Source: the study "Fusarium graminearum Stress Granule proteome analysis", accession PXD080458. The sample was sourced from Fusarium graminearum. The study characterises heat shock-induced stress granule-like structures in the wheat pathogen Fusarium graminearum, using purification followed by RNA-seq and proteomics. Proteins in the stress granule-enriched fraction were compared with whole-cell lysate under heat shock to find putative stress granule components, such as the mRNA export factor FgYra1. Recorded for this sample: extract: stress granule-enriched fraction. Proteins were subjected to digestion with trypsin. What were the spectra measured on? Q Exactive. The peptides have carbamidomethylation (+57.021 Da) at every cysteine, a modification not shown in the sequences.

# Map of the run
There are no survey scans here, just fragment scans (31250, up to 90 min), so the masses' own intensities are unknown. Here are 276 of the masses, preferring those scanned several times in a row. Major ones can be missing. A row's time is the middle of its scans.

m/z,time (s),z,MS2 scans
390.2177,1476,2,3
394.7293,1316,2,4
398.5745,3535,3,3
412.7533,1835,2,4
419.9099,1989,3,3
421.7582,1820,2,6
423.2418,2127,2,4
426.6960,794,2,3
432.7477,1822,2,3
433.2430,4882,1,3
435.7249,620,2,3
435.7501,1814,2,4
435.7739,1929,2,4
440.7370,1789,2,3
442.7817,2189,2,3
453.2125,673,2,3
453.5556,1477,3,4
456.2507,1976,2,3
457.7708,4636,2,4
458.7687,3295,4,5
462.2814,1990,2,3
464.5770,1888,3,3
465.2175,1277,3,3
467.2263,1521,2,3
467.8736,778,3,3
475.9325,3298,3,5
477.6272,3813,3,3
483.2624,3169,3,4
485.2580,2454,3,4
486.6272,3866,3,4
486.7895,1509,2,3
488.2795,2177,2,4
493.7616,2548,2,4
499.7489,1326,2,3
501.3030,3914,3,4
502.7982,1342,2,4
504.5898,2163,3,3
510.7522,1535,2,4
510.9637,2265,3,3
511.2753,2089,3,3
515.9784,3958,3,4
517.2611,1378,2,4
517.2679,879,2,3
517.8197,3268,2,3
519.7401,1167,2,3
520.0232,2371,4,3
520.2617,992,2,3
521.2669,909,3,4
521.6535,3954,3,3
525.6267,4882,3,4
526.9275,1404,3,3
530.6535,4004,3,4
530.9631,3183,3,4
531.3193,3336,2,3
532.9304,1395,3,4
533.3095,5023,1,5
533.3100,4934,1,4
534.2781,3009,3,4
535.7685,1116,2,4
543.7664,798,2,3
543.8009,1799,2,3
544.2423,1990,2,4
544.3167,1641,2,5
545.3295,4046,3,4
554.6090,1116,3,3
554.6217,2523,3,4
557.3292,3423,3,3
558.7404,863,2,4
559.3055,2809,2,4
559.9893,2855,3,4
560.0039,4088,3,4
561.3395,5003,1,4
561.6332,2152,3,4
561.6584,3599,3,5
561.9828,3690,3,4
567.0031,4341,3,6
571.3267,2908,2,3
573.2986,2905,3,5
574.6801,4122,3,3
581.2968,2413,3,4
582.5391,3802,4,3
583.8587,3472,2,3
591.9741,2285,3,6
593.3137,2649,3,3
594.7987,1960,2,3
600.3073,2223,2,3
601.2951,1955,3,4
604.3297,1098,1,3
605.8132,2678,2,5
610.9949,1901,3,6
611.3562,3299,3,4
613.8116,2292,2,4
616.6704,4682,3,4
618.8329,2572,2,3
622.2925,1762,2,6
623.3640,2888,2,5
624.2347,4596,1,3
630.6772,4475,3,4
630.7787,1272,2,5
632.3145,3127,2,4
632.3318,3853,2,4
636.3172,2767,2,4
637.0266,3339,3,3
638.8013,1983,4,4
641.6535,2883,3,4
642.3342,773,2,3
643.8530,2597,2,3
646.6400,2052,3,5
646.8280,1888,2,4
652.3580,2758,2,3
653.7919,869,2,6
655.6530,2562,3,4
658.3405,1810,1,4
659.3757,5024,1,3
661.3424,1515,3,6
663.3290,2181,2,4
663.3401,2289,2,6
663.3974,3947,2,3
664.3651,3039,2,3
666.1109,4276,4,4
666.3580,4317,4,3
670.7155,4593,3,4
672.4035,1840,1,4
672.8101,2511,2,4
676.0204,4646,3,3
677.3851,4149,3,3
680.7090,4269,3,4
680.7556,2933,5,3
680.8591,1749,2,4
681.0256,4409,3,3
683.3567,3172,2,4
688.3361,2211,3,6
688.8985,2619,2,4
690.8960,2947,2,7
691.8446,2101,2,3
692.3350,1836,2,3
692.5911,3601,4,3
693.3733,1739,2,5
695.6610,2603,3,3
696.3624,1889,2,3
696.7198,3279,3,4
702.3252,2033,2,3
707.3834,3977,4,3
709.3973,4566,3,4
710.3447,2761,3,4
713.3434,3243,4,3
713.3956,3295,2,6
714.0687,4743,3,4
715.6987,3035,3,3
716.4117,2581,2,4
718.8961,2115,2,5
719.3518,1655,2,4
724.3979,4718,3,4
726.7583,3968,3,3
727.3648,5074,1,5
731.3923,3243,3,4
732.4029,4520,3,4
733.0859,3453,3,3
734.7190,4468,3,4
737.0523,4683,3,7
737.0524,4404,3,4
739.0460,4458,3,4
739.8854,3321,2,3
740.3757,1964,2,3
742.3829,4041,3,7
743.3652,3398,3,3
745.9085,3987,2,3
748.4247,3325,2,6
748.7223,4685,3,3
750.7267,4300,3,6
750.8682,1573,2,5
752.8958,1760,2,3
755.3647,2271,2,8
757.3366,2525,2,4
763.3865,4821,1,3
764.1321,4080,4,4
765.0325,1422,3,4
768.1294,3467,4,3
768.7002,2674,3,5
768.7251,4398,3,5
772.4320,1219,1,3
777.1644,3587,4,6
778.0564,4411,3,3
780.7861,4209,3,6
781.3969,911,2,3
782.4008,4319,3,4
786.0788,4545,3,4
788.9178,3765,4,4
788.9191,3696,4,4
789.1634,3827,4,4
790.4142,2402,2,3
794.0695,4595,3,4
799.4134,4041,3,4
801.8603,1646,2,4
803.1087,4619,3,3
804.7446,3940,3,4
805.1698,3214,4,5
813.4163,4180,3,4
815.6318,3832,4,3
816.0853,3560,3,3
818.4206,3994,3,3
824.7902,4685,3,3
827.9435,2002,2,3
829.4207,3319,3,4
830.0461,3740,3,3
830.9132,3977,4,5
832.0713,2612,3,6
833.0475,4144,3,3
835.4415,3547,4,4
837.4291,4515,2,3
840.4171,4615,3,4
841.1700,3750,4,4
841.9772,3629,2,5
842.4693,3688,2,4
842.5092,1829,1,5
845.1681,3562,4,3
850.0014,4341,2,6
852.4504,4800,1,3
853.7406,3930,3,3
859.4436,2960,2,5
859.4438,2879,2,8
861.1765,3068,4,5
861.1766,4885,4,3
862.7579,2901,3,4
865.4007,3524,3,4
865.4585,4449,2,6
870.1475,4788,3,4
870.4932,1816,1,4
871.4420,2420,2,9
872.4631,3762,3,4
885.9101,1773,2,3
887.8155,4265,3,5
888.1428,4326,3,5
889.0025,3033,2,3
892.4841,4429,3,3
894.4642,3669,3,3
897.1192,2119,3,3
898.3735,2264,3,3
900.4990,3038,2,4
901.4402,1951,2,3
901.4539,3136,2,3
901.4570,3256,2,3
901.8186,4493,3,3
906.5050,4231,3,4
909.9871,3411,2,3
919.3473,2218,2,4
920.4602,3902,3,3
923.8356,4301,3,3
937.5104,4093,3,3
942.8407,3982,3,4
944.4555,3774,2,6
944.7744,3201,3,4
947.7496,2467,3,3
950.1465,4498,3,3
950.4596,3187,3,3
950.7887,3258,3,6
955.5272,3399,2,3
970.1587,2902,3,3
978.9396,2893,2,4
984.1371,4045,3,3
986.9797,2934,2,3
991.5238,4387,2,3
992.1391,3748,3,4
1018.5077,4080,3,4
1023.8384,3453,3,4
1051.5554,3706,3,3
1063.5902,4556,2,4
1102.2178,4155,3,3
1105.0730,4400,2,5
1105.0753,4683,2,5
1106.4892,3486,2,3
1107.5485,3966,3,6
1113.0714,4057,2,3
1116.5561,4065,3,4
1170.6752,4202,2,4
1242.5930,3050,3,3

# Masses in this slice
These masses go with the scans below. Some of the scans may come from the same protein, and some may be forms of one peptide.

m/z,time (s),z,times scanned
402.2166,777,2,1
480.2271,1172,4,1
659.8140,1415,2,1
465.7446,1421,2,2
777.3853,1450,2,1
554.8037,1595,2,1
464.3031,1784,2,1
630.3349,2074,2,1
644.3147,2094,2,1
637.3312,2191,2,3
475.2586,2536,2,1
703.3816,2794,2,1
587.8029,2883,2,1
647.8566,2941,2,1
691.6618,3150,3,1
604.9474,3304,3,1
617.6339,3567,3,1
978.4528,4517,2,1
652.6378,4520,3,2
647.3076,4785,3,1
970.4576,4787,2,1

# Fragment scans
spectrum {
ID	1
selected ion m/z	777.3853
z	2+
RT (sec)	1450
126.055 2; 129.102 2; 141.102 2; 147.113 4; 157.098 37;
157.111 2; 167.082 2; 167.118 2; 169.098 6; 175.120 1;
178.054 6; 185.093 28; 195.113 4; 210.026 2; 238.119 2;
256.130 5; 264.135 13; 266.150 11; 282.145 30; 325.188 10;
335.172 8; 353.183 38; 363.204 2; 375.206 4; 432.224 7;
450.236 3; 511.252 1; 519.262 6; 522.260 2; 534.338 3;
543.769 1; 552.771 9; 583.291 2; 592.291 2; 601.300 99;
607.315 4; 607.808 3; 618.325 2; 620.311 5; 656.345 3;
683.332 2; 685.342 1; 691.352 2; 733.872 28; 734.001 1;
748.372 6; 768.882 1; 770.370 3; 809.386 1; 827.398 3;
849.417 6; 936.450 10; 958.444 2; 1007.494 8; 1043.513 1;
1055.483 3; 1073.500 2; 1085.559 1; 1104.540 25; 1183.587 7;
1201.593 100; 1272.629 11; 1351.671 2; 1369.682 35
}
Annotation:
- 147.113: y1
- 375.206: y3
- 432.224: y4
- 519.262: y5
- 620.311: y6
- 691.352: y7
- 748.372: y8
- 849.417: y9
- 936.450: y10
- 1007.494: y11
- 1104.540: y12
- 552.771: y12^2
- 1201.593: y13
- 601.300: y13^2
- 1272.629: y14
- 1369.682: y15
- 685.342: y15^2
- 733.872: y16^2
- 185.093: b2
- 282.145: b3
- 353.183: b4
- 450.236: b5
- 618.325: b7
- 129.102: y1-H2O
- 543.769: y12-H2O^2
- 1183.587: y13-H2O
- 592.291: y13-H2O^2
- 1351.671: y15-H2O
- 167.082: b2-H2O
- 264.135: b3-H2O
- 335.172: b4-H2O
- 157.098: a2
- 325.188: a4
- 768.882: precursor-NH3^2
- 141.102: internal-PA-CO
- 167.118: internal-PP-CO
- 169.098: internal-PA
- 195.113: internal-PP
- 238.119: internal-PAS-H2O
- 256.130: internal-PAS
- 266.150: internal-PPA
- 363.204: internal-PPAP
- 511.252: internal-PPASTG
Leading candidate: SPPAPPASTGATSGPMK [confident, 99%]
From: BAG domain-containing protein (FUG_LOCUS511774, A0A2H3HPE4, Gibberella zeae)

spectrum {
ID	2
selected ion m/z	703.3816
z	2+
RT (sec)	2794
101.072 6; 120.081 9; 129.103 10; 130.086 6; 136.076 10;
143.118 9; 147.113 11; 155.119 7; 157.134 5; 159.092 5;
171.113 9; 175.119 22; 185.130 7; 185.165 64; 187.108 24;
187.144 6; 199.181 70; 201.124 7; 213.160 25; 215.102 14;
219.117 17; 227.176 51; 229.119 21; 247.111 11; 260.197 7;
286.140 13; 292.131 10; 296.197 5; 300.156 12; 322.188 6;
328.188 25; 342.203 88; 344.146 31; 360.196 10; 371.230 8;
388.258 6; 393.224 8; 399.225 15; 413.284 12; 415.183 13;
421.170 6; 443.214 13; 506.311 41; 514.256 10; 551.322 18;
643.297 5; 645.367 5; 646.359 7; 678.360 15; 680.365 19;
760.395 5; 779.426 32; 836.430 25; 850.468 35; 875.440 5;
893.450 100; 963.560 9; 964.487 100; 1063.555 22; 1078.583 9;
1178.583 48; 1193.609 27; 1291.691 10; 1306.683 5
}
Annotation:
- 147.113: y1
- 260.197: y2
- 388.258: y3
- 551.322: y4
- 680.365: y5
- 779.426: y6
- 850.468: y7
- 963.560: y8
- 1078.583: y9
- 1193.609: y10
- 1306.683: y11
- 213.160: b2
- 328.188: b3
- 443.214: b4
- 129.103: y1-H2O
- 130.086: y1-NH3
- 371.230: y3-NH3
- 185.165: a2
- 300.156: internal-DLA
- 344.146: internal-LDD
- 399.225: internal-DLAV
- 415.183: internal-DDLA
- 421.170: internal-EYQ
- 101.072: immonium Q
- 136.076: immonium Y
Leading candidate: VLDDLAVEYQIK [confident, 99%]
From: BAG domain-containing protein (FUG_LOCUS511774, A0A2H3HPE4, Gibberella zeae)

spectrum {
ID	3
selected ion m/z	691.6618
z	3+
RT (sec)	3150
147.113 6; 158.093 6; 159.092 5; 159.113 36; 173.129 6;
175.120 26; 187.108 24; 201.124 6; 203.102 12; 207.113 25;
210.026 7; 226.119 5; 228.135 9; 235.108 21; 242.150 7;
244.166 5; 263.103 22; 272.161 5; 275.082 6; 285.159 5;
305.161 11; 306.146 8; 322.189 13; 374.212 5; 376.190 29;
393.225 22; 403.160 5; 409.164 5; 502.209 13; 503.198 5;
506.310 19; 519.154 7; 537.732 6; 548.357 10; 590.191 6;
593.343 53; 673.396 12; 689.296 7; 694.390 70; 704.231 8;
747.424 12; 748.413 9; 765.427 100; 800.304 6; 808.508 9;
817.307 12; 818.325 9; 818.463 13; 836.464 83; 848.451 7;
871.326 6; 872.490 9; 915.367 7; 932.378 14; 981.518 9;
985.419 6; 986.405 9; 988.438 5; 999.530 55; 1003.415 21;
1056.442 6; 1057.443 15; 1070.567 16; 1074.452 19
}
Annotation:
- 175.120: y1
- 322.189: y2
- 393.225: y3
- 506.310: y4
- 593.343: y5
- 694.390: y6
- 765.427: y7
- 836.464: y8
- 999.530: y9
- 1070.567: y10
- 187.108: b2
- 689.296: b6
- 932.378: b8
- 1003.415: b9
- 1074.452: b10
- 158.093: y1-NH3
- 305.161: y2-NH3
- 747.424: y7-H2O
- 374.212: y7-H2O^2
- 981.518: y9-H2O
- 1056.442: b10-H2O
- 159.113: a2
- 173.129: internal-SL-CO
- 201.124: internal-SL
- 207.113: internal-AY-CO
- 228.135: internal-LN
- 235.108: internal-AY
- 272.161: internal-SLA
- 275.082: internal-NC
- 306.146: internal-AAY
- 519.154: internal-NCDE
Leading candidate: SVLNCDENAAYAATSLAFR [confident, 99%]
From: Alpha-1,4 glucan phosphorylase (FUG_LOCUS187870, A0A4E9E8P4, Gibberella zeae)

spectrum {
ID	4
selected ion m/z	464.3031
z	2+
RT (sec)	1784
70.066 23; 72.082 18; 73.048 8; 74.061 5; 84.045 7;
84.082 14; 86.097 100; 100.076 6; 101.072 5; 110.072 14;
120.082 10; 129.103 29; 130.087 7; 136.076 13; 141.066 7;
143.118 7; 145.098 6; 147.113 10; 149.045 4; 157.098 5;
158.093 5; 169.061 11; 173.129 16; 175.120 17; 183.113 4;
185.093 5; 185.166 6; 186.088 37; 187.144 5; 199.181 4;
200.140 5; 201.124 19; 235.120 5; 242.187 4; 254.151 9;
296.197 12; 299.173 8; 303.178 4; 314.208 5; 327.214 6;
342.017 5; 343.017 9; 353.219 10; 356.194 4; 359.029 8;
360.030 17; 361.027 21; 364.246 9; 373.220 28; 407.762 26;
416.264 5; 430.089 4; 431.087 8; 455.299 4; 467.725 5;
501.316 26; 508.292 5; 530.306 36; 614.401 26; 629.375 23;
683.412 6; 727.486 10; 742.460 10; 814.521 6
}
Annotation:
- 175.120: y1
- 373.220: y3
- 501.316: y4
- 614.401: y5
- 727.486: y6
- 364.246: y6^2
- 814.521: y7
- 407.762: y7^2
- 201.124: b2
- 314.208: b3
- 158.093: y1-NH3
- 356.194: y3-NH3
- 183.113: b2-H2O
- 296.197: b3-H2O
- 173.129: a2
- 455.299: precursor-H2O^2
- 242.187: internal-LK
- 70.066: immonium P
- 74.061: immonium T
- 84.082: immonium K-NH3
- 86.097: immonium L/I
Leading candidate: LSLLKPTR [confident, 99%]
From: Bacteriophage T5 Orf172 DNA-binding domain-containing protein (MDCFG202_LOCUS434409, A0A9N8WVT6, Gibberella zeae)
Likely interfering peptide: ANLVNLQR [z=2] - b2 186.088, b3 299.173, y2 303.178, y3 416.264, y4 530.306, y5 629.375, y6 742.460

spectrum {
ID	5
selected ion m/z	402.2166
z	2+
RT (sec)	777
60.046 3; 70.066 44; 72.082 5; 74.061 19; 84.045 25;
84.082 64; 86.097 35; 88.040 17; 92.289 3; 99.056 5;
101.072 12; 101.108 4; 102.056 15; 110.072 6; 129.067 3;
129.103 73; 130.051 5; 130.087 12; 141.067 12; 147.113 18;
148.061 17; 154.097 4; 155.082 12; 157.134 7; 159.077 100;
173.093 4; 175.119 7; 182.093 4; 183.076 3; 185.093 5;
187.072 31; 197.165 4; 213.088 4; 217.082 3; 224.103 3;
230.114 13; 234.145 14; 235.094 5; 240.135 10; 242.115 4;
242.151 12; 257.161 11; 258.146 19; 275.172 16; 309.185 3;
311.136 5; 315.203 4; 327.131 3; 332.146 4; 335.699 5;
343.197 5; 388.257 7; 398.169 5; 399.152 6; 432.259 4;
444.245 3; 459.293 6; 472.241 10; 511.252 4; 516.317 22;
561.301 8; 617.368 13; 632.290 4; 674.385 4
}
Annotation:
- 147.113: y1
- 275.172: y2
- 388.257: y3
- 459.293: y4
- 516.317: y5
- 617.368: y6
- 309.185: y6^2
- 187.072: b2
- 129.103: y1-H2O
- 130.087: y1-NH3
- 257.161: y2-H2O
- 258.146: y2-NH3
- 335.699: y7-H2O^2
- 327.131: b4-H2O
- 398.169: b5-H2O
- 511.252: b6-H2O
- 88.040: a1
- 159.077: a2
- 230.114: internal-ATG
- 242.151: internal-GAI
- 343.197: internal-TGAI
- 74.061: immonium T
- 84.045: immonium Q-NH3
- 84.082: immonium K-NH3
- 86.097: immonium L/I
- 101.072: immonium Q
- 101.108: immonium K
Leading candidate: DATGAIQK [confident, 99%]
From: Bacteriophage T5 Orf172 DNA-binding domain-containing protein (MDCFG202_LOCUS434409, A0A9N8WVT6, Gibberella zeae)

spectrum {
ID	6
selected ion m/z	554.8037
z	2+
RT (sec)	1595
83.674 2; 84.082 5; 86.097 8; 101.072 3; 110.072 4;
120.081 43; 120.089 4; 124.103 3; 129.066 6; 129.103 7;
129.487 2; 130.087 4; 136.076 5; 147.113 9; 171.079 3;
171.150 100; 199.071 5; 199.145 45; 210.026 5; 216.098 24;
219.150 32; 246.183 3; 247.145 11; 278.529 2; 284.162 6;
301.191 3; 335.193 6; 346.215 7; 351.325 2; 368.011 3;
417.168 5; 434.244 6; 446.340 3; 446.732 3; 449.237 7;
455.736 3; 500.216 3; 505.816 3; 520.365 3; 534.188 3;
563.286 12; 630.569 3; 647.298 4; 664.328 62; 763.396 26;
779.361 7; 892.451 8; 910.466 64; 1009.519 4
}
Annotation:
- 147.113: y1
- 335.193: y3
- 449.237: y4
- 563.286: y5
- 664.328: y6
- 763.396: y7
- 910.466: y8
- 455.736: y8^2
- 199.145: b2
- 346.215: b3
- 129.103: y1-H2O
- 130.087: y1-NH3
- 647.298: y6-NH3
- 892.451: y8-H2O
- 446.732: y8-H2O^2
- 171.150: a2
- 216.098: internal-TN
- 219.150: internal-VF-CO
- 247.145: internal-VF
- 84.082: immonium K-NH3
- 120.081: immonium F
Leading candidate: VVFVTNNSTK [confident, 99%]
From: 4-nitrophenylphosphatase (FUG_LOCUS103921, A0A2H3FI50, Gibberella zeae)

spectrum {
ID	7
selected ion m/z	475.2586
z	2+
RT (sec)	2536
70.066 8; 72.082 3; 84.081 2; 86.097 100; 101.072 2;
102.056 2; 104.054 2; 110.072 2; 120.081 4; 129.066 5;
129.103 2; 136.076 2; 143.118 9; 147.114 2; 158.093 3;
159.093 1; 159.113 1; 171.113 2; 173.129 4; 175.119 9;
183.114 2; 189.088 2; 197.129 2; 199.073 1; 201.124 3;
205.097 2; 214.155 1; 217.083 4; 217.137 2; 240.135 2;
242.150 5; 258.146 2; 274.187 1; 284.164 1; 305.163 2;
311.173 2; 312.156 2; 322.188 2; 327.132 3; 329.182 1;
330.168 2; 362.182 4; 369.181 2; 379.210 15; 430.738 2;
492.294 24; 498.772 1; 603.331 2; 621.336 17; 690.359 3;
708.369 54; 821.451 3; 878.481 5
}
Annotation:
- 175.119: y1
- 322.188: y2
- 379.210: y3
- 492.294: y4
- 621.336: y5
- 311.173: y5^2
- 708.369: y6
- 821.451: y7
- 878.481: y8
- 129.066: b2
- 242.150: b3
- 329.182: b4
- 158.093: y1-NH3
- 305.163: y2-NH3
- 362.182: y3-NH3
- 603.331: y5-H2O
- 690.359: y6-H2O
- 430.738: y8-H2O^2
- 101.072: a2
- 214.155: a3
- 143.118: internal-GL-CO
- 171.113: internal-GL
- 173.129: internal-LS-CO
- 183.114: internal-LS-H2O
- 189.088: internal-SE-CO
- 199.073: internal-SE-H2O
- 201.124: internal-LS
- 205.097: internal-GF
- 217.083: internal-SE
- 240.135: internal-GLS-H2O
- 258.146: internal-GLS
- 312.156: internal-LSE-H2O
- 330.168: internal-LSE
- 86.097: immonium L/I
- 102.056: immonium E
- 120.081: immonium F
Leading candidate: AGLSELGFR [confident, 99%]
From: Alpha-1,4 glucan phosphorylase (FUG_LOCUS187870, A0A4E9E8P4, Gibberella zeae)

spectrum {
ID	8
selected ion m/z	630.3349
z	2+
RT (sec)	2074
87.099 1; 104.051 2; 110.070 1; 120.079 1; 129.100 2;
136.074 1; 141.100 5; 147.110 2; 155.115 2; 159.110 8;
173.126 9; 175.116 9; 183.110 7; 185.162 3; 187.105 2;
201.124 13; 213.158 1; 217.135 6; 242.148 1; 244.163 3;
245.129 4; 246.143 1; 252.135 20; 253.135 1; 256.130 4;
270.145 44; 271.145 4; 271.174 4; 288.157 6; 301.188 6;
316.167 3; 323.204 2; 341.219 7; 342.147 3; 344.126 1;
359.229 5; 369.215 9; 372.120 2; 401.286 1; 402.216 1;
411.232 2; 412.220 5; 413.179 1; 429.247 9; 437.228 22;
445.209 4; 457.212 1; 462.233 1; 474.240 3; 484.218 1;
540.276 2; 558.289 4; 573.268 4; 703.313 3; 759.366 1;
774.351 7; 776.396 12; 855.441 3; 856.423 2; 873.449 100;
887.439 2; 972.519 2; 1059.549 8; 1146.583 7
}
Annotation:
- 301.188: y3
- 429.247: y4
- 558.289: y5
- 776.396: y7
- 873.449: y8
- 437.228: y8^2
- 972.519: y9
- 1059.549: y10
- 1146.583: y11
- 201.124: b2
- 288.157: b3
- 412.220: y4-NH3
- 540.276: y5-H2O
- 759.366: y7-NH3
- 855.441: y8-H2O
- 856.423: y8-NH3
- 270.145: b3-H2O
- 369.215: b4-H2O
- 217.135: internal-PF-CO
- 245.129: internal-PF
- 316.167: internal-PFA
- 445.209: internal-PFAE
- 573.268: internal-PFAEQ
- 120.079: immonium F
Leading candidate: ISSVPFAEQGPK [confident, 99%]
From: Bacteriophage T5 Orf172 DNA-binding domain-containing protein (MDCFG202_LOCUS434409, A0A9N8WVT6, Gibberella zeae)

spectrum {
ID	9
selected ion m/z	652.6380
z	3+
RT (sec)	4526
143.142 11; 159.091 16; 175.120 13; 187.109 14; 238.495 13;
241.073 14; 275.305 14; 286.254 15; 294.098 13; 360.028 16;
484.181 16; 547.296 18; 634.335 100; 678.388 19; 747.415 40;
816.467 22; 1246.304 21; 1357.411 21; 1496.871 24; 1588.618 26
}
Annotation:
- 175.120: y1
- 547.296: y4
- 634.335: y5
- 747.415: y6
- 187.109: internal-SV
- 159.091: immonium W
Leading candidate: AGMSPEGAVM(+15.99)DFLSVWSR [unlikely, 35%] / AGM(+15.99)SPEGAVMDFLSVWSR [unlikely, 20%]
From: Bacteriophage T5 Orf172 DNA-binding domain-containing protein (MDCFG202_LOCUS434409, A0A9N8WVT6, Gibberella zeae), if the peptide is right

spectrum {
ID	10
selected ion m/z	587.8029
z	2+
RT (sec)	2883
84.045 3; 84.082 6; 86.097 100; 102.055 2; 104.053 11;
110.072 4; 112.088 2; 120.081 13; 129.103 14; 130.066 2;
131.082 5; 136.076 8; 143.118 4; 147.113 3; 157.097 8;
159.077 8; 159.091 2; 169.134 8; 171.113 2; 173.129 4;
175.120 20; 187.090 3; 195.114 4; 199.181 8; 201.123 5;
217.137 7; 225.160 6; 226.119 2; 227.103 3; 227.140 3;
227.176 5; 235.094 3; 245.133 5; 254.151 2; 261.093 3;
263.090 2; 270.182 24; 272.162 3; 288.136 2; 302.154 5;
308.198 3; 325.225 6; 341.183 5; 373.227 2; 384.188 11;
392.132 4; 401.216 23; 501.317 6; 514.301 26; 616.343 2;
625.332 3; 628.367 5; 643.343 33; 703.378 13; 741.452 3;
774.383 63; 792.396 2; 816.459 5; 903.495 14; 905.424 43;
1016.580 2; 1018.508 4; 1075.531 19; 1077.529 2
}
Annotation:
- 175.120: y1
- 514.301: y4
- 643.343: y5
- 905.424: y7
- 1018.508: y8
- 1075.531: y9
- 157.097: b2
- 270.182: b3
- 774.383: b7
- 384.188: y3-NH3
- 625.332: y5-H2O
- 129.103: a2
- 143.118: internal-GL-CO
- 171.113: internal-GL
- 217.137: internal-LM-CO
- 227.103: internal-PE
- 235.094: internal-MM-CO
- 245.133: internal-LM
- 261.093: internal-ME
- 263.090: internal-MM
- 302.154: internal-GLM
- 392.132: internal-MME
- 84.045: immonium E-H2O
- 86.097: immonium L/I
- 102.055: immonium E
- 104.053: immonium M
- 112.088: immonium R-NH3
Leading candidate: VGLMMELPER [confident, 99%]
From: BAG domain-containing protein (FUG_LOCUS511774, A0A2H3HPE4, Gibberella zeae)

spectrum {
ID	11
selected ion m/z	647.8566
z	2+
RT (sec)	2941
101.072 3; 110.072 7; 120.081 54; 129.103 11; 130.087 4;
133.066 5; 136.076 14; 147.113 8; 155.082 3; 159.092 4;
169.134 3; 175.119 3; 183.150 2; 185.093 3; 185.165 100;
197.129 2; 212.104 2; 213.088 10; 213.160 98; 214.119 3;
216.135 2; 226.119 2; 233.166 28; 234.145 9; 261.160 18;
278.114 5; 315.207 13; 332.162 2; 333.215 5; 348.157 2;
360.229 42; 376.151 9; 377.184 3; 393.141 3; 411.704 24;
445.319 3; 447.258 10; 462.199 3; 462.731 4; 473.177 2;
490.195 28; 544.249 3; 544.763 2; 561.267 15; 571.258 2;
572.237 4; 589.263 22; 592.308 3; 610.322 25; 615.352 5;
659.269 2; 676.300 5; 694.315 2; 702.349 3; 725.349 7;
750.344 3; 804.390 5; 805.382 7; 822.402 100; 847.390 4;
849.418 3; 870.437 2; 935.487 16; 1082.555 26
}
Annotation:
- 147.113: y1
- 234.145: y2
- 333.215: y3
- 447.258: y4
- 610.322: y5
- 725.349: y6
- 822.402: y7
- 411.704: y7^2
- 935.487: y8
- 1082.555: y9
- 213.160: b2
- 360.229: b3
- 129.103: y1-H2O
- 130.087: y1-NH3
- 216.135: y2-H2O
- 315.207: y3-H2O
- 592.308: y5-H2O
- 804.390: y7-H2O
- 805.382: y7-NH3
- 185.165: a2
- 185.093: internal-PD-CO
- 213.088: internal-PD
- 214.119: internal-NV
- 233.166: internal-IF-CO
- 261.160: internal-IF
- 278.114: internal-YN
- 376.151: internal-PDY
- 377.184: internal-YNV
- 393.141: internal-DYN
- 490.195: internal-PDYN
- 589.263: internal-PDYNV
- 676.300: internal-PDYNVS
- 120.081: immonium F
- 136.076: immonium Y
Leading candidate: VIFLPDYNVSK [confident, 99%]
From: Alpha-1,4 glucan phosphorylase (FUG_LOCUS187870, A0A4E9E8P4, Gibberella zeae)

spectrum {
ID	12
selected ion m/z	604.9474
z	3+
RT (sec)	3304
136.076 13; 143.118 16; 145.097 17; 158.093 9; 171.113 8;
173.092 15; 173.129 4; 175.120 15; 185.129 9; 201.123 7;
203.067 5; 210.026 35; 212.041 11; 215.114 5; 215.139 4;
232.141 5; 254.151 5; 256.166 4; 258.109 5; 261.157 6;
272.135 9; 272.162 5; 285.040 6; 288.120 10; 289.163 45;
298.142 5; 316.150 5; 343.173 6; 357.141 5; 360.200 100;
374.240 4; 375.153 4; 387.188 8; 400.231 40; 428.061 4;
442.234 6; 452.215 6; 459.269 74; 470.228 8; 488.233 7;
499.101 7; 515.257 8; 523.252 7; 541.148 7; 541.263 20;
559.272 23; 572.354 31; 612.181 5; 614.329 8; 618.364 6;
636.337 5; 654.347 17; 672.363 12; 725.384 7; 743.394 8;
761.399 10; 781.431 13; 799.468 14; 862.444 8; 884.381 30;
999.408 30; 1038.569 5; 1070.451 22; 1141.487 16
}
Annotation: none
Leading candidate: no confident match

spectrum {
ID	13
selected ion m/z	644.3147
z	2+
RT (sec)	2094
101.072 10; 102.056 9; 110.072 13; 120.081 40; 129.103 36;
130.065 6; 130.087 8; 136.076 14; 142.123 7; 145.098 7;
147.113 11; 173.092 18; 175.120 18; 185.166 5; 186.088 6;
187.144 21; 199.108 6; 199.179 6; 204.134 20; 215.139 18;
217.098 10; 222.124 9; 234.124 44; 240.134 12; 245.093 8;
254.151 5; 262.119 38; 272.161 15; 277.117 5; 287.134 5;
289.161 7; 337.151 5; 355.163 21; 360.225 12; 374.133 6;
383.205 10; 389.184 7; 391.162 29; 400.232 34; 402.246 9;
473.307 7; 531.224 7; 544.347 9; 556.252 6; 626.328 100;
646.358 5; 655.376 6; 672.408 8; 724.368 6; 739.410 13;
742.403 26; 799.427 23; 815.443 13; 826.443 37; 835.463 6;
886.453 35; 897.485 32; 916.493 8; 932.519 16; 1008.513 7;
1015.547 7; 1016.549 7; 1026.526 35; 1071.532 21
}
Annotation:
- 175.120: y1
- 400.232: y3
- 626.328: y5
- 739.410: y6
- 826.443: y7
- 897.485: y8
- 1026.526: y9
- 262.119: b2
- 391.162: b3
- 383.205: y3-NH3
- 1008.513: y9-H2O
- 245.093: b2-NH3
- 374.133: b3-NH3
- 531.224: b5-H2O
- 234.124: a2
- 254.151: internal-ASI-H2O
- 272.161: internal-ASI
- 277.117: internal-FE
- 337.151: internal-EPQ-H2O
- 355.163: internal-EPQ
- 101.072: immonium Q
- 102.056: immonium E
- 120.081: immonium F
Leading candidate: NFEASIPEPQR [probable, 90%]
From: Alpha-1,4 glucan phosphorylase (FUG_LOCUS187870, A0A4E9E8P4, Gibberella zeae)

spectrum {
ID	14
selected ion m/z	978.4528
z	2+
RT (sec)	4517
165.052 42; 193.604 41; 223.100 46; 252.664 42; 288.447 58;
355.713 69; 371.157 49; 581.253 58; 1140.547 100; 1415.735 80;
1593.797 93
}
Annotation:
- 1140.547: y9
- 1593.797: y14
- 371.157: internal-SPEG
Leading candidate: AGM(+15.99)SPEGAVMDFLSVWSR [possible, 60%]
From: Bacteriophage T5 Orf172 DNA-binding domain-containing protein (MDCFG202_LOCUS434409, A0A9N8WVT6, Gibberella zeae), if the peptide is right

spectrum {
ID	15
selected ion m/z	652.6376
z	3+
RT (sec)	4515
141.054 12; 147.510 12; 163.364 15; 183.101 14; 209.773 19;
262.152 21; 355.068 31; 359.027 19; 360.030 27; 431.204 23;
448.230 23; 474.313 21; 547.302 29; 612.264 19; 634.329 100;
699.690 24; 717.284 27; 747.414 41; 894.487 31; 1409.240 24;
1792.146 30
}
Annotation:
- 262.152: y2
- 448.230: y3
- 547.302: y4
- 634.329: y5
- 747.414: y6
- 894.487: y7
- 717.284: b8
- 431.204: y3-NH3
Leading candidate: AGM(+15.99)SPEGAVMDFLSVWSR [likely, 80%] / AGMSPEGAVM(+15.99)DFLSVWSR [unlikely, 10%]
From: Bacteriophage T5 Orf172 DNA-binding domain-containing protein (MDCFG202_LOCUS434409, A0A9N8WVT6, Gibberella zeae)

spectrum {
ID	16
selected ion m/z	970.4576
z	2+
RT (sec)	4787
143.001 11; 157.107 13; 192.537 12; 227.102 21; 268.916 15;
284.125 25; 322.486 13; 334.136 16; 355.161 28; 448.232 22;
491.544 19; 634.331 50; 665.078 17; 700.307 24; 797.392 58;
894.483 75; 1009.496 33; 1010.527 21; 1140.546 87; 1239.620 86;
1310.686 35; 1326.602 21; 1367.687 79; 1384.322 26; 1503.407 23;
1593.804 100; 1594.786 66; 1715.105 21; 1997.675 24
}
Annotation:
- 448.232: y3
- 634.331: y5
- 894.483: y7
- 1009.496: y8
- 1140.546: y9
- 1239.620: y10
- 1367.687: y12
- 797.392: y14^2
- 157.107: y1-H2O
- 227.102: internal-PE
- 284.125: internal-PEG
- 355.161: internal-PEGA
Leading candidate: AGMSPEGAVMDFLSVWSR [probable, 90%]
From: Bacteriophage T5 Orf172 DNA-binding domain-containing protein (MDCFG202_LOCUS434409, A0A9N8WVT6, Gibberella zeae)

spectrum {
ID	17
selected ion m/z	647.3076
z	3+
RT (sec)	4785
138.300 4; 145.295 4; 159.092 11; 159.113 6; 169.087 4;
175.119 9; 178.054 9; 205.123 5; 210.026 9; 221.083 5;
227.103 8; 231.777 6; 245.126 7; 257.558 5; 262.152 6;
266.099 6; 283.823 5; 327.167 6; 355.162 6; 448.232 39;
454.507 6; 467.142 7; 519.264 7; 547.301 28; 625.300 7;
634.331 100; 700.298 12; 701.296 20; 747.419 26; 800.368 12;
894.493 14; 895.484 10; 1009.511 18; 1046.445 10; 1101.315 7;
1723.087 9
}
Same neutral mass as scan 16, in a different charge state and at about the same time. Shared peaks include scan 16's y3, y5, y7 and y8.
Annotation:
- 175.119: y1
- 262.152: y2
- 448.232: y3
- 547.301: y4
- 634.331: y5
- 747.419: y6
- 894.493: y7
- 1009.511: y8
- 701.296: b8
- 800.368: b9
- 245.126: y2-NH3
- 227.103: internal-PE
- 355.162: internal-PEGA
- 159.092: immonium W
Leading candidate: AGMSPEGAVMDFLSVWSR [confident, 99%]
From: Bacteriophage T5 Orf172 DNA-binding domain-containing protein (MDCFG202_LOCUS434409, A0A9N8WVT6, Gibberella zeae)

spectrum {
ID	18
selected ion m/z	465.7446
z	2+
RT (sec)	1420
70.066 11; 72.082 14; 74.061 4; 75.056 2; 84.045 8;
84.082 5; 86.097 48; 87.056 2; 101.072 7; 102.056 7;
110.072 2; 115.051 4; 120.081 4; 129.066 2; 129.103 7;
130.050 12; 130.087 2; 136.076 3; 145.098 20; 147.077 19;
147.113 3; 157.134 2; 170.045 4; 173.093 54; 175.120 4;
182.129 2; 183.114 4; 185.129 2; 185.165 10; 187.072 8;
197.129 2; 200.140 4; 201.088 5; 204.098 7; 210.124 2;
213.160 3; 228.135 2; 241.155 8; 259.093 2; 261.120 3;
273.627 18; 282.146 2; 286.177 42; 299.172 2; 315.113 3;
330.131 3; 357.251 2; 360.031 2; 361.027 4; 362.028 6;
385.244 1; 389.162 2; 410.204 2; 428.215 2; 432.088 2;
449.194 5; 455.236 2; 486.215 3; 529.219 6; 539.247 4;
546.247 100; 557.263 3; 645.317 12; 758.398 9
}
Annotation:
- 175.120: y1
- 449.194: y4
- 546.247: y5
- 273.627: y5^2
- 645.317: y6
- 758.398: y7
- 173.093: b2
- 286.177: b3
- 385.244: b4
- 529.219: y5-NH3
- 74.061: a1
- 145.098: a2
- 357.251: a4
- 157.134: internal-AL-CO
- 185.129: internal-AL
- 185.165: internal-LV-CO
- 197.129: internal-VP
- 213.160: internal-LV
- 315.113: internal-PGC
- 70.066: immonium P
- 72.082: immonium V
- 86.097: immonium L/I
Leading candidate: TALVPGCGR [confident, 99%]
From: Bacteriophage T5 Orf172 DNA-binding domain-containing protein (MDCFG202_LOCUS434409, A0A9N8WVT6, Gibberella zeae)

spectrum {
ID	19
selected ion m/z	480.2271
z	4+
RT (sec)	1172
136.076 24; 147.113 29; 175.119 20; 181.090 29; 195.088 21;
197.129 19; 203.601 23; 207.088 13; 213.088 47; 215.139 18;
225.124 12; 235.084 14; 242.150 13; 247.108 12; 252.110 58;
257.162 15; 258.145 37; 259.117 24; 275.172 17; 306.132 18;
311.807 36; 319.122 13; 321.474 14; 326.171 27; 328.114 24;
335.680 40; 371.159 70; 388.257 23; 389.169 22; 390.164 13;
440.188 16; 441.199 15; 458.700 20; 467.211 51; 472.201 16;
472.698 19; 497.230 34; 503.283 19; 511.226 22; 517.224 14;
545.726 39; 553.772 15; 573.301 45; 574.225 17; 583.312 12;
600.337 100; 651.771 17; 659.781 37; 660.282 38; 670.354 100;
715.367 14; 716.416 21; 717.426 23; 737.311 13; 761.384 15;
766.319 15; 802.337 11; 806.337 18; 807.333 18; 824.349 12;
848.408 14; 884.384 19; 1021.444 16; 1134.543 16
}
Annotation:
- 147.113: y1
- 275.172: y2
- 388.257: y3
- 503.283: y4
- 600.337: y5
- 715.367: y6
- 252.110: b2
- 389.169: b3
- 195.088: b3^2
- 517.224: b4
- 259.117: b4^2
- 737.311: b6
- 824.349: b7
- 545.726: b9^2
- 659.781: b11^2
- 440.188: b11^3
- 257.162: y2-H2O
- 258.145: y2-NH3
- 583.312: y5-NH3
- 235.084: b2-NH3
- 371.159: b3-H2O
- 806.337: b7-H2O
- 472.201: b8-H2O^2
- 213.088: internal-DP
- 242.150: internal-LQ
- 326.171: internal-IDP
- 328.114: internal-DPD
- 441.199: internal-IDPD
- 136.076: immonium Y
- 472.698: b8-H2O^2 iso1
- 660.282: b11^2 iso1
- 807.333: b7-H2O iso1
Leading candidate: HNHQYGSHEIDPDLQK [confident, 99%]
From: Alpha-1,4 glucan phosphorylase (FUG_LOCUS187870, A0A4E9E8P4, Gibberella zeae)

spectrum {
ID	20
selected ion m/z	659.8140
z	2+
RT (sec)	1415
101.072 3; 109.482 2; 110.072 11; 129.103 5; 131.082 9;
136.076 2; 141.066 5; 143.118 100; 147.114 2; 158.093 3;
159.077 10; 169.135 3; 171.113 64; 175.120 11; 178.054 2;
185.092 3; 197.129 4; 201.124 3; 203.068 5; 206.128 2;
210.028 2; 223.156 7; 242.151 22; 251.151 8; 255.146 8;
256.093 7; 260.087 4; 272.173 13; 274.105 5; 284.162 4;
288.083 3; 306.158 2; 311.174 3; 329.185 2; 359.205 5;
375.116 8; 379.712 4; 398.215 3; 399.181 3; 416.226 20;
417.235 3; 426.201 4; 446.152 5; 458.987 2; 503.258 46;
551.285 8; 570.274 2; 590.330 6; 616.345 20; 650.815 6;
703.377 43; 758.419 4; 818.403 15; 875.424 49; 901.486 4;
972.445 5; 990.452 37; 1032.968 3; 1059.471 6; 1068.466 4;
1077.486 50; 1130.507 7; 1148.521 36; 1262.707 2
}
Annotation:
- 175.120: y1
- 272.173: y2
- 359.205: y3
- 416.226: y4
- 503.258: y5
- 616.345: y6
- 703.377: y7
- 818.403: y8
- 875.424: y9
- 990.452: y10
- 1077.486: y11
- 1148.521: y12
- 171.113: b2
- 242.151: b3
- 329.185: b4
- 158.093: y1-NH3
- 255.146: y2-NH3
- 398.215: y4-H2O
- 972.445: y10-H2O
- 1059.471: y11-H2O
- 1130.507: y12-H2O
- 311.174: b4-H2O
- 426.201: b5-H2O
- 143.118: a2
- 650.815: precursor-H2O^2
- 131.082: internal-AS-CO
- 141.066: internal-AS-H2O
- 159.077: internal-AS
- 185.092: internal-SP
- 201.124: internal-SL
- 203.068: internal-SD
- 256.093: internal-ASD-H2O
- 260.087: internal-SDG
- 274.105: internal-ASD
- 288.083: internal-DGD
- 375.116: internal-SDGD
Leading candidate: GIASDGDSLSGSPR [confident, 99%]
From: BAG domain-containing protein (FUG_LOCUS511774, A0A2H3HPE4, Gibberella zeae)

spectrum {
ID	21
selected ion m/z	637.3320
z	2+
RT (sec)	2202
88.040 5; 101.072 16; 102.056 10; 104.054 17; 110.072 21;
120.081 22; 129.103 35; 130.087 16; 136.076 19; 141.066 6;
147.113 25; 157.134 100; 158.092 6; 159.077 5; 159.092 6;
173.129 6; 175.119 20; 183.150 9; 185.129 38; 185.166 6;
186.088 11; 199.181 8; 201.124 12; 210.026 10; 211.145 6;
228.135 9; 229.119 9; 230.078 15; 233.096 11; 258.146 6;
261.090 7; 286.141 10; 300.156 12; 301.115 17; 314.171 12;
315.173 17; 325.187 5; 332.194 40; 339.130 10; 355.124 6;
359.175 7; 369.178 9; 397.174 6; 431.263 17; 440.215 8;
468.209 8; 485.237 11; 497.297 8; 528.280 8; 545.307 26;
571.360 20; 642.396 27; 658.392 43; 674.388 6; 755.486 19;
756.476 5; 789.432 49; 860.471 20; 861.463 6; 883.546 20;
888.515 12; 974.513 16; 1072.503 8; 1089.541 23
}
Annotation:
- 147.113: y1
- 332.194: y3
- 431.263: y4
- 545.307: y5
- 658.392: y6
- 789.432: y7
- 860.471: y8
- 974.513: y9
- 1089.541: y10
- 185.129: b2
- 300.156: b3
- 485.237: b5
- 129.103: y1-H2O
- 130.087: y1-NH3
- 258.146: y2-NH3
- 528.280: y5-NH3
- 397.174: b4-NH3
- 468.209: b5-NH3
- 157.134: a2
- 158.092: internal-NA-CO
- 186.088: internal-NA
- 201.124: internal-LD-CO
- 228.135: internal-LN
- 229.119: internal-LD
- 230.078: internal-DN
- 301.115: internal-DNA
- 359.175: internal-MLN
- 88.040: immonium D
- 101.072: immonium Q
- 104.054: immonium M
Leading candidate: ALDNAMLNVGQK [confident, 99%]
From: Alpha-1,4 glucan phosphorylase (FUG_LOCUS187870, A0A4E9E8P4, Gibberella zeae)

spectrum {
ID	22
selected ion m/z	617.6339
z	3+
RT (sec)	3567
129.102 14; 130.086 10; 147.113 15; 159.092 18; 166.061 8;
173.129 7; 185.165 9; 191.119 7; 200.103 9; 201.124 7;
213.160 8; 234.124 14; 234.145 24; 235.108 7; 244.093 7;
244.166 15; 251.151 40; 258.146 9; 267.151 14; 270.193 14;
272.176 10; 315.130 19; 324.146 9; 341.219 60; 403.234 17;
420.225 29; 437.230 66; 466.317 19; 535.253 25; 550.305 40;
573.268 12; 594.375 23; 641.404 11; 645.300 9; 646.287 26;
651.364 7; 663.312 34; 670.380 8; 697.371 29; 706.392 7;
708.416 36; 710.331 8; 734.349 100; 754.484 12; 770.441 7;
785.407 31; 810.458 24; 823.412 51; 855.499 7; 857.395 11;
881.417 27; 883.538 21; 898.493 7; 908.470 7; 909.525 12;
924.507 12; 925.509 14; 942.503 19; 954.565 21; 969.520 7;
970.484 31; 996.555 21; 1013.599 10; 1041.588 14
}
Annotation:
- 147.113: y1
- 234.145: y2
- 420.225: y3
- 535.253: y4
- 663.312: y5
- 734.349: y6
- 881.417: y7
- 251.151: b2
- 437.230: b3
- 651.364: b5
- 823.412: b7
- 970.484: b8
- 129.102: y1-H2O
- 130.086: y1-NH3
- 645.300: y5-H2O
- 646.287: y5-NH3
- 200.103: internal-AQ
- 244.093: internal-QD
- 315.130: internal-AQD
- 324.146: internal-HW
- 159.092: immonium W
Leading candidate: IHWITGDFFAQDWSK [confident, 99%]
From: Bacteriophage T5 Orf172 DNA-binding domain-containing protein (MDCFG202_LOCUS434409, A0A9N8WVT6, Gibberella zeae)
Likely interfering peptide: RIPVQNFSVIFFGAQK [z=3] - b2 270.193, y4 403.234, b4 466.317, b5 594.375, y6 697.371, b6 708.416, y7 810.458, y8 909.525, y9 996.555, b9 1041.588

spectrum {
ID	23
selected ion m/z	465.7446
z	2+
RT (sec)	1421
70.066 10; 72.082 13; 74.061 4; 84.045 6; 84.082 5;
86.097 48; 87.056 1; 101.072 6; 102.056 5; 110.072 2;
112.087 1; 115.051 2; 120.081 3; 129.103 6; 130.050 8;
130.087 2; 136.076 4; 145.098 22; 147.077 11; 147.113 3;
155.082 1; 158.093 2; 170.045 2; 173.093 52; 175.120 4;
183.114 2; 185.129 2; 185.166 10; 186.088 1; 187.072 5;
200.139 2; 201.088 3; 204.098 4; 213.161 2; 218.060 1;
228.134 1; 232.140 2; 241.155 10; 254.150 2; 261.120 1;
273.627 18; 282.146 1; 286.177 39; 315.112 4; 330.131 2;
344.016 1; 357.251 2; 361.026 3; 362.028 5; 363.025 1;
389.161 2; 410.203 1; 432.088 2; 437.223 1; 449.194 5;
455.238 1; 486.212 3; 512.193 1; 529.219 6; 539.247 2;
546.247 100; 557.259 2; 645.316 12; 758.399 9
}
The same precursor as scan 18 and at about the same time. The peaks in common include scan 18's b2, b3, y1, y4, y5, y5^2, y6 and y7.
Annotation:
- 175.120: y1
- 232.140: y2
- 449.194: y4
- 546.247: y5
- 273.627: y5^2
- 645.316: y6
- 758.399: y7
- 173.093: b2
- 286.177: b3
- 158.093: y1-NH3
- 529.219: y5-NH3
- 155.082: b2-H2O
- 74.061: a1
- 145.098: a2
- 185.129: internal-AL
- 185.166: internal-LV-CO
- 213.161: internal-LV
- 218.060: internal-GC
- 254.150: internal-VPG
- 315.112: internal-PGC
- 70.066: immonium P
- 72.082: immonium V
- 86.097: immonium L/I
- 112.087: immonium R-NH3
Leading candidate: TALVPGCGR [confident, 99%]
From: Bacteriophage T5 Orf172 DNA-binding domain-containing protein (MDCFG202_LOCUS434409, A0A9N8WVT6, Gibberella zeae)

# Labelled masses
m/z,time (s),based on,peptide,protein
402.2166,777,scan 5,DATGAIQK,Bacteriophage T5 Orf172 DNA-binding domain-containing protein (A0A9N8WVT6)
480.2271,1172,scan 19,HNHQYGSHEIDPDLQK,"Alpha-1,4 glucan phosphorylase (A0A4E9E8P4)"
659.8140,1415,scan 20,GIASDGDSLSGSPR,BAG domain-containing protein (A0A2H3HPE4)
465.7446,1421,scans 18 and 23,TALVPGCGR,Bacteriophage T5 Orf172 DNA-binding domain-containing protein (A0A9N8WVT6)
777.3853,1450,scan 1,SPPAPPASTGATSGPMK,BAG domain-containing protein (A0A2H3HPE4)
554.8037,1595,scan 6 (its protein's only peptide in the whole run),VVFVTNNSTK,4-nitrophenylphosphatase (A0A2H3FI50) (rests on one peptide)
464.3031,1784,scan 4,LSLLKPTR,Bacteriophage T5 Orf172 DNA-binding domain-containing protein (A0A9N8WVT6)
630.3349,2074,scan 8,ISSVPFAEQGPK,Bacteriophage T5 Orf172 DNA-binding domain-containing protein (A0A9N8WVT6)
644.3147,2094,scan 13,NFEASIPEPQR,"Alpha-1,4 glucan phosphorylase (A0A4E9E8P4)"
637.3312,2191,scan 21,ALDNAMLNVGQK,"Alpha-1,4 glucan phosphorylase (A0A4E9E8P4)"
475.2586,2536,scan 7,AGLSELGFR,"Alpha-1,4 glucan phosphorylase (A0A4E9E8P4)"
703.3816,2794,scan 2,VLDDLAVEYQIK,BAG domain-containing protein (A0A2H3HPE4)
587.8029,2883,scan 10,VGLMMELPER,BAG domain-containing protein (A0A2H3HPE4)
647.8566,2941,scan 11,VIFLPDYNVSK,"Alpha-1,4 glucan phosphorylase (A0A4E9E8P4)"
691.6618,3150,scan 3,SVLNCDENAAYAATSLAFR,"Alpha-1,4 glucan phosphorylase (A0A4E9E8P4)"
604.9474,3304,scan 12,unassigned,-
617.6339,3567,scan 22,IHWITGDFFAQDWSK,Bacteriophage T5 Orf172 DNA-binding domain-containing protein (A0A9N8WVT6)
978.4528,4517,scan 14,AGM(+15.99)SPEGAVMDFLSVWSR (uncertain),"Bacteriophage T5 Orf172 DNA-binding domain-containing protein (A0A9N8WVT6), if the peptide is right"
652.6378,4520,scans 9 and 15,AGM(+15.99)SPEGAVMDFLSVWSR (site uncertain),Bacteriophage T5 Orf172 DNA-binding domain-containing protein (A0A9N8WVT6)
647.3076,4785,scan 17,AGMSPEGAVMDFLSVWSR,Bacteriophage T5 Orf172 DNA-binding domain-containing protein (A0A9N8WVT6)
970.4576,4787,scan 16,AGMSPEGAVMDFLSVWSR,Bacteriophage T5 Orf172 DNA-binding domain-containing protein (A0A9N8WVT6)

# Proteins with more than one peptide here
- Scans 1, 2, 10 and 20: 4 peptides of BAG domain-containing protein (FUG_LOCUS511774, A0A2H3HPE4, Gibberella zeae). These scans cover residues 97-106, 180-193 and 204-232 of its 305 residues.
- Scans 3, 7, 11, 13, 19 and 21: 6 peptides of Alpha-1,4 glucan phosphorylase (FUG_LOCUS187870, A0A4E9E8P4, Gibberella zeae). These scans cover residues 52-62, 94-112, 146-157, 162-170, 698-708 and 779-794 of its 887 residues.
- Scans 4, 5, 8, 15, 16, 17, 18, 22 and 23: 6 peptides of Bacteriophage T5 Orf172 DNA-binding domain-containing protein (MDCFG202_LOCUS434409, A0A9N8WVT6, Gibberella zeae). These scans cover residues 653-664, 711-718, 720-728, 779-793, 895-902 and 906-923 of its 923 residues. Scans 9 and 14 may belong here too.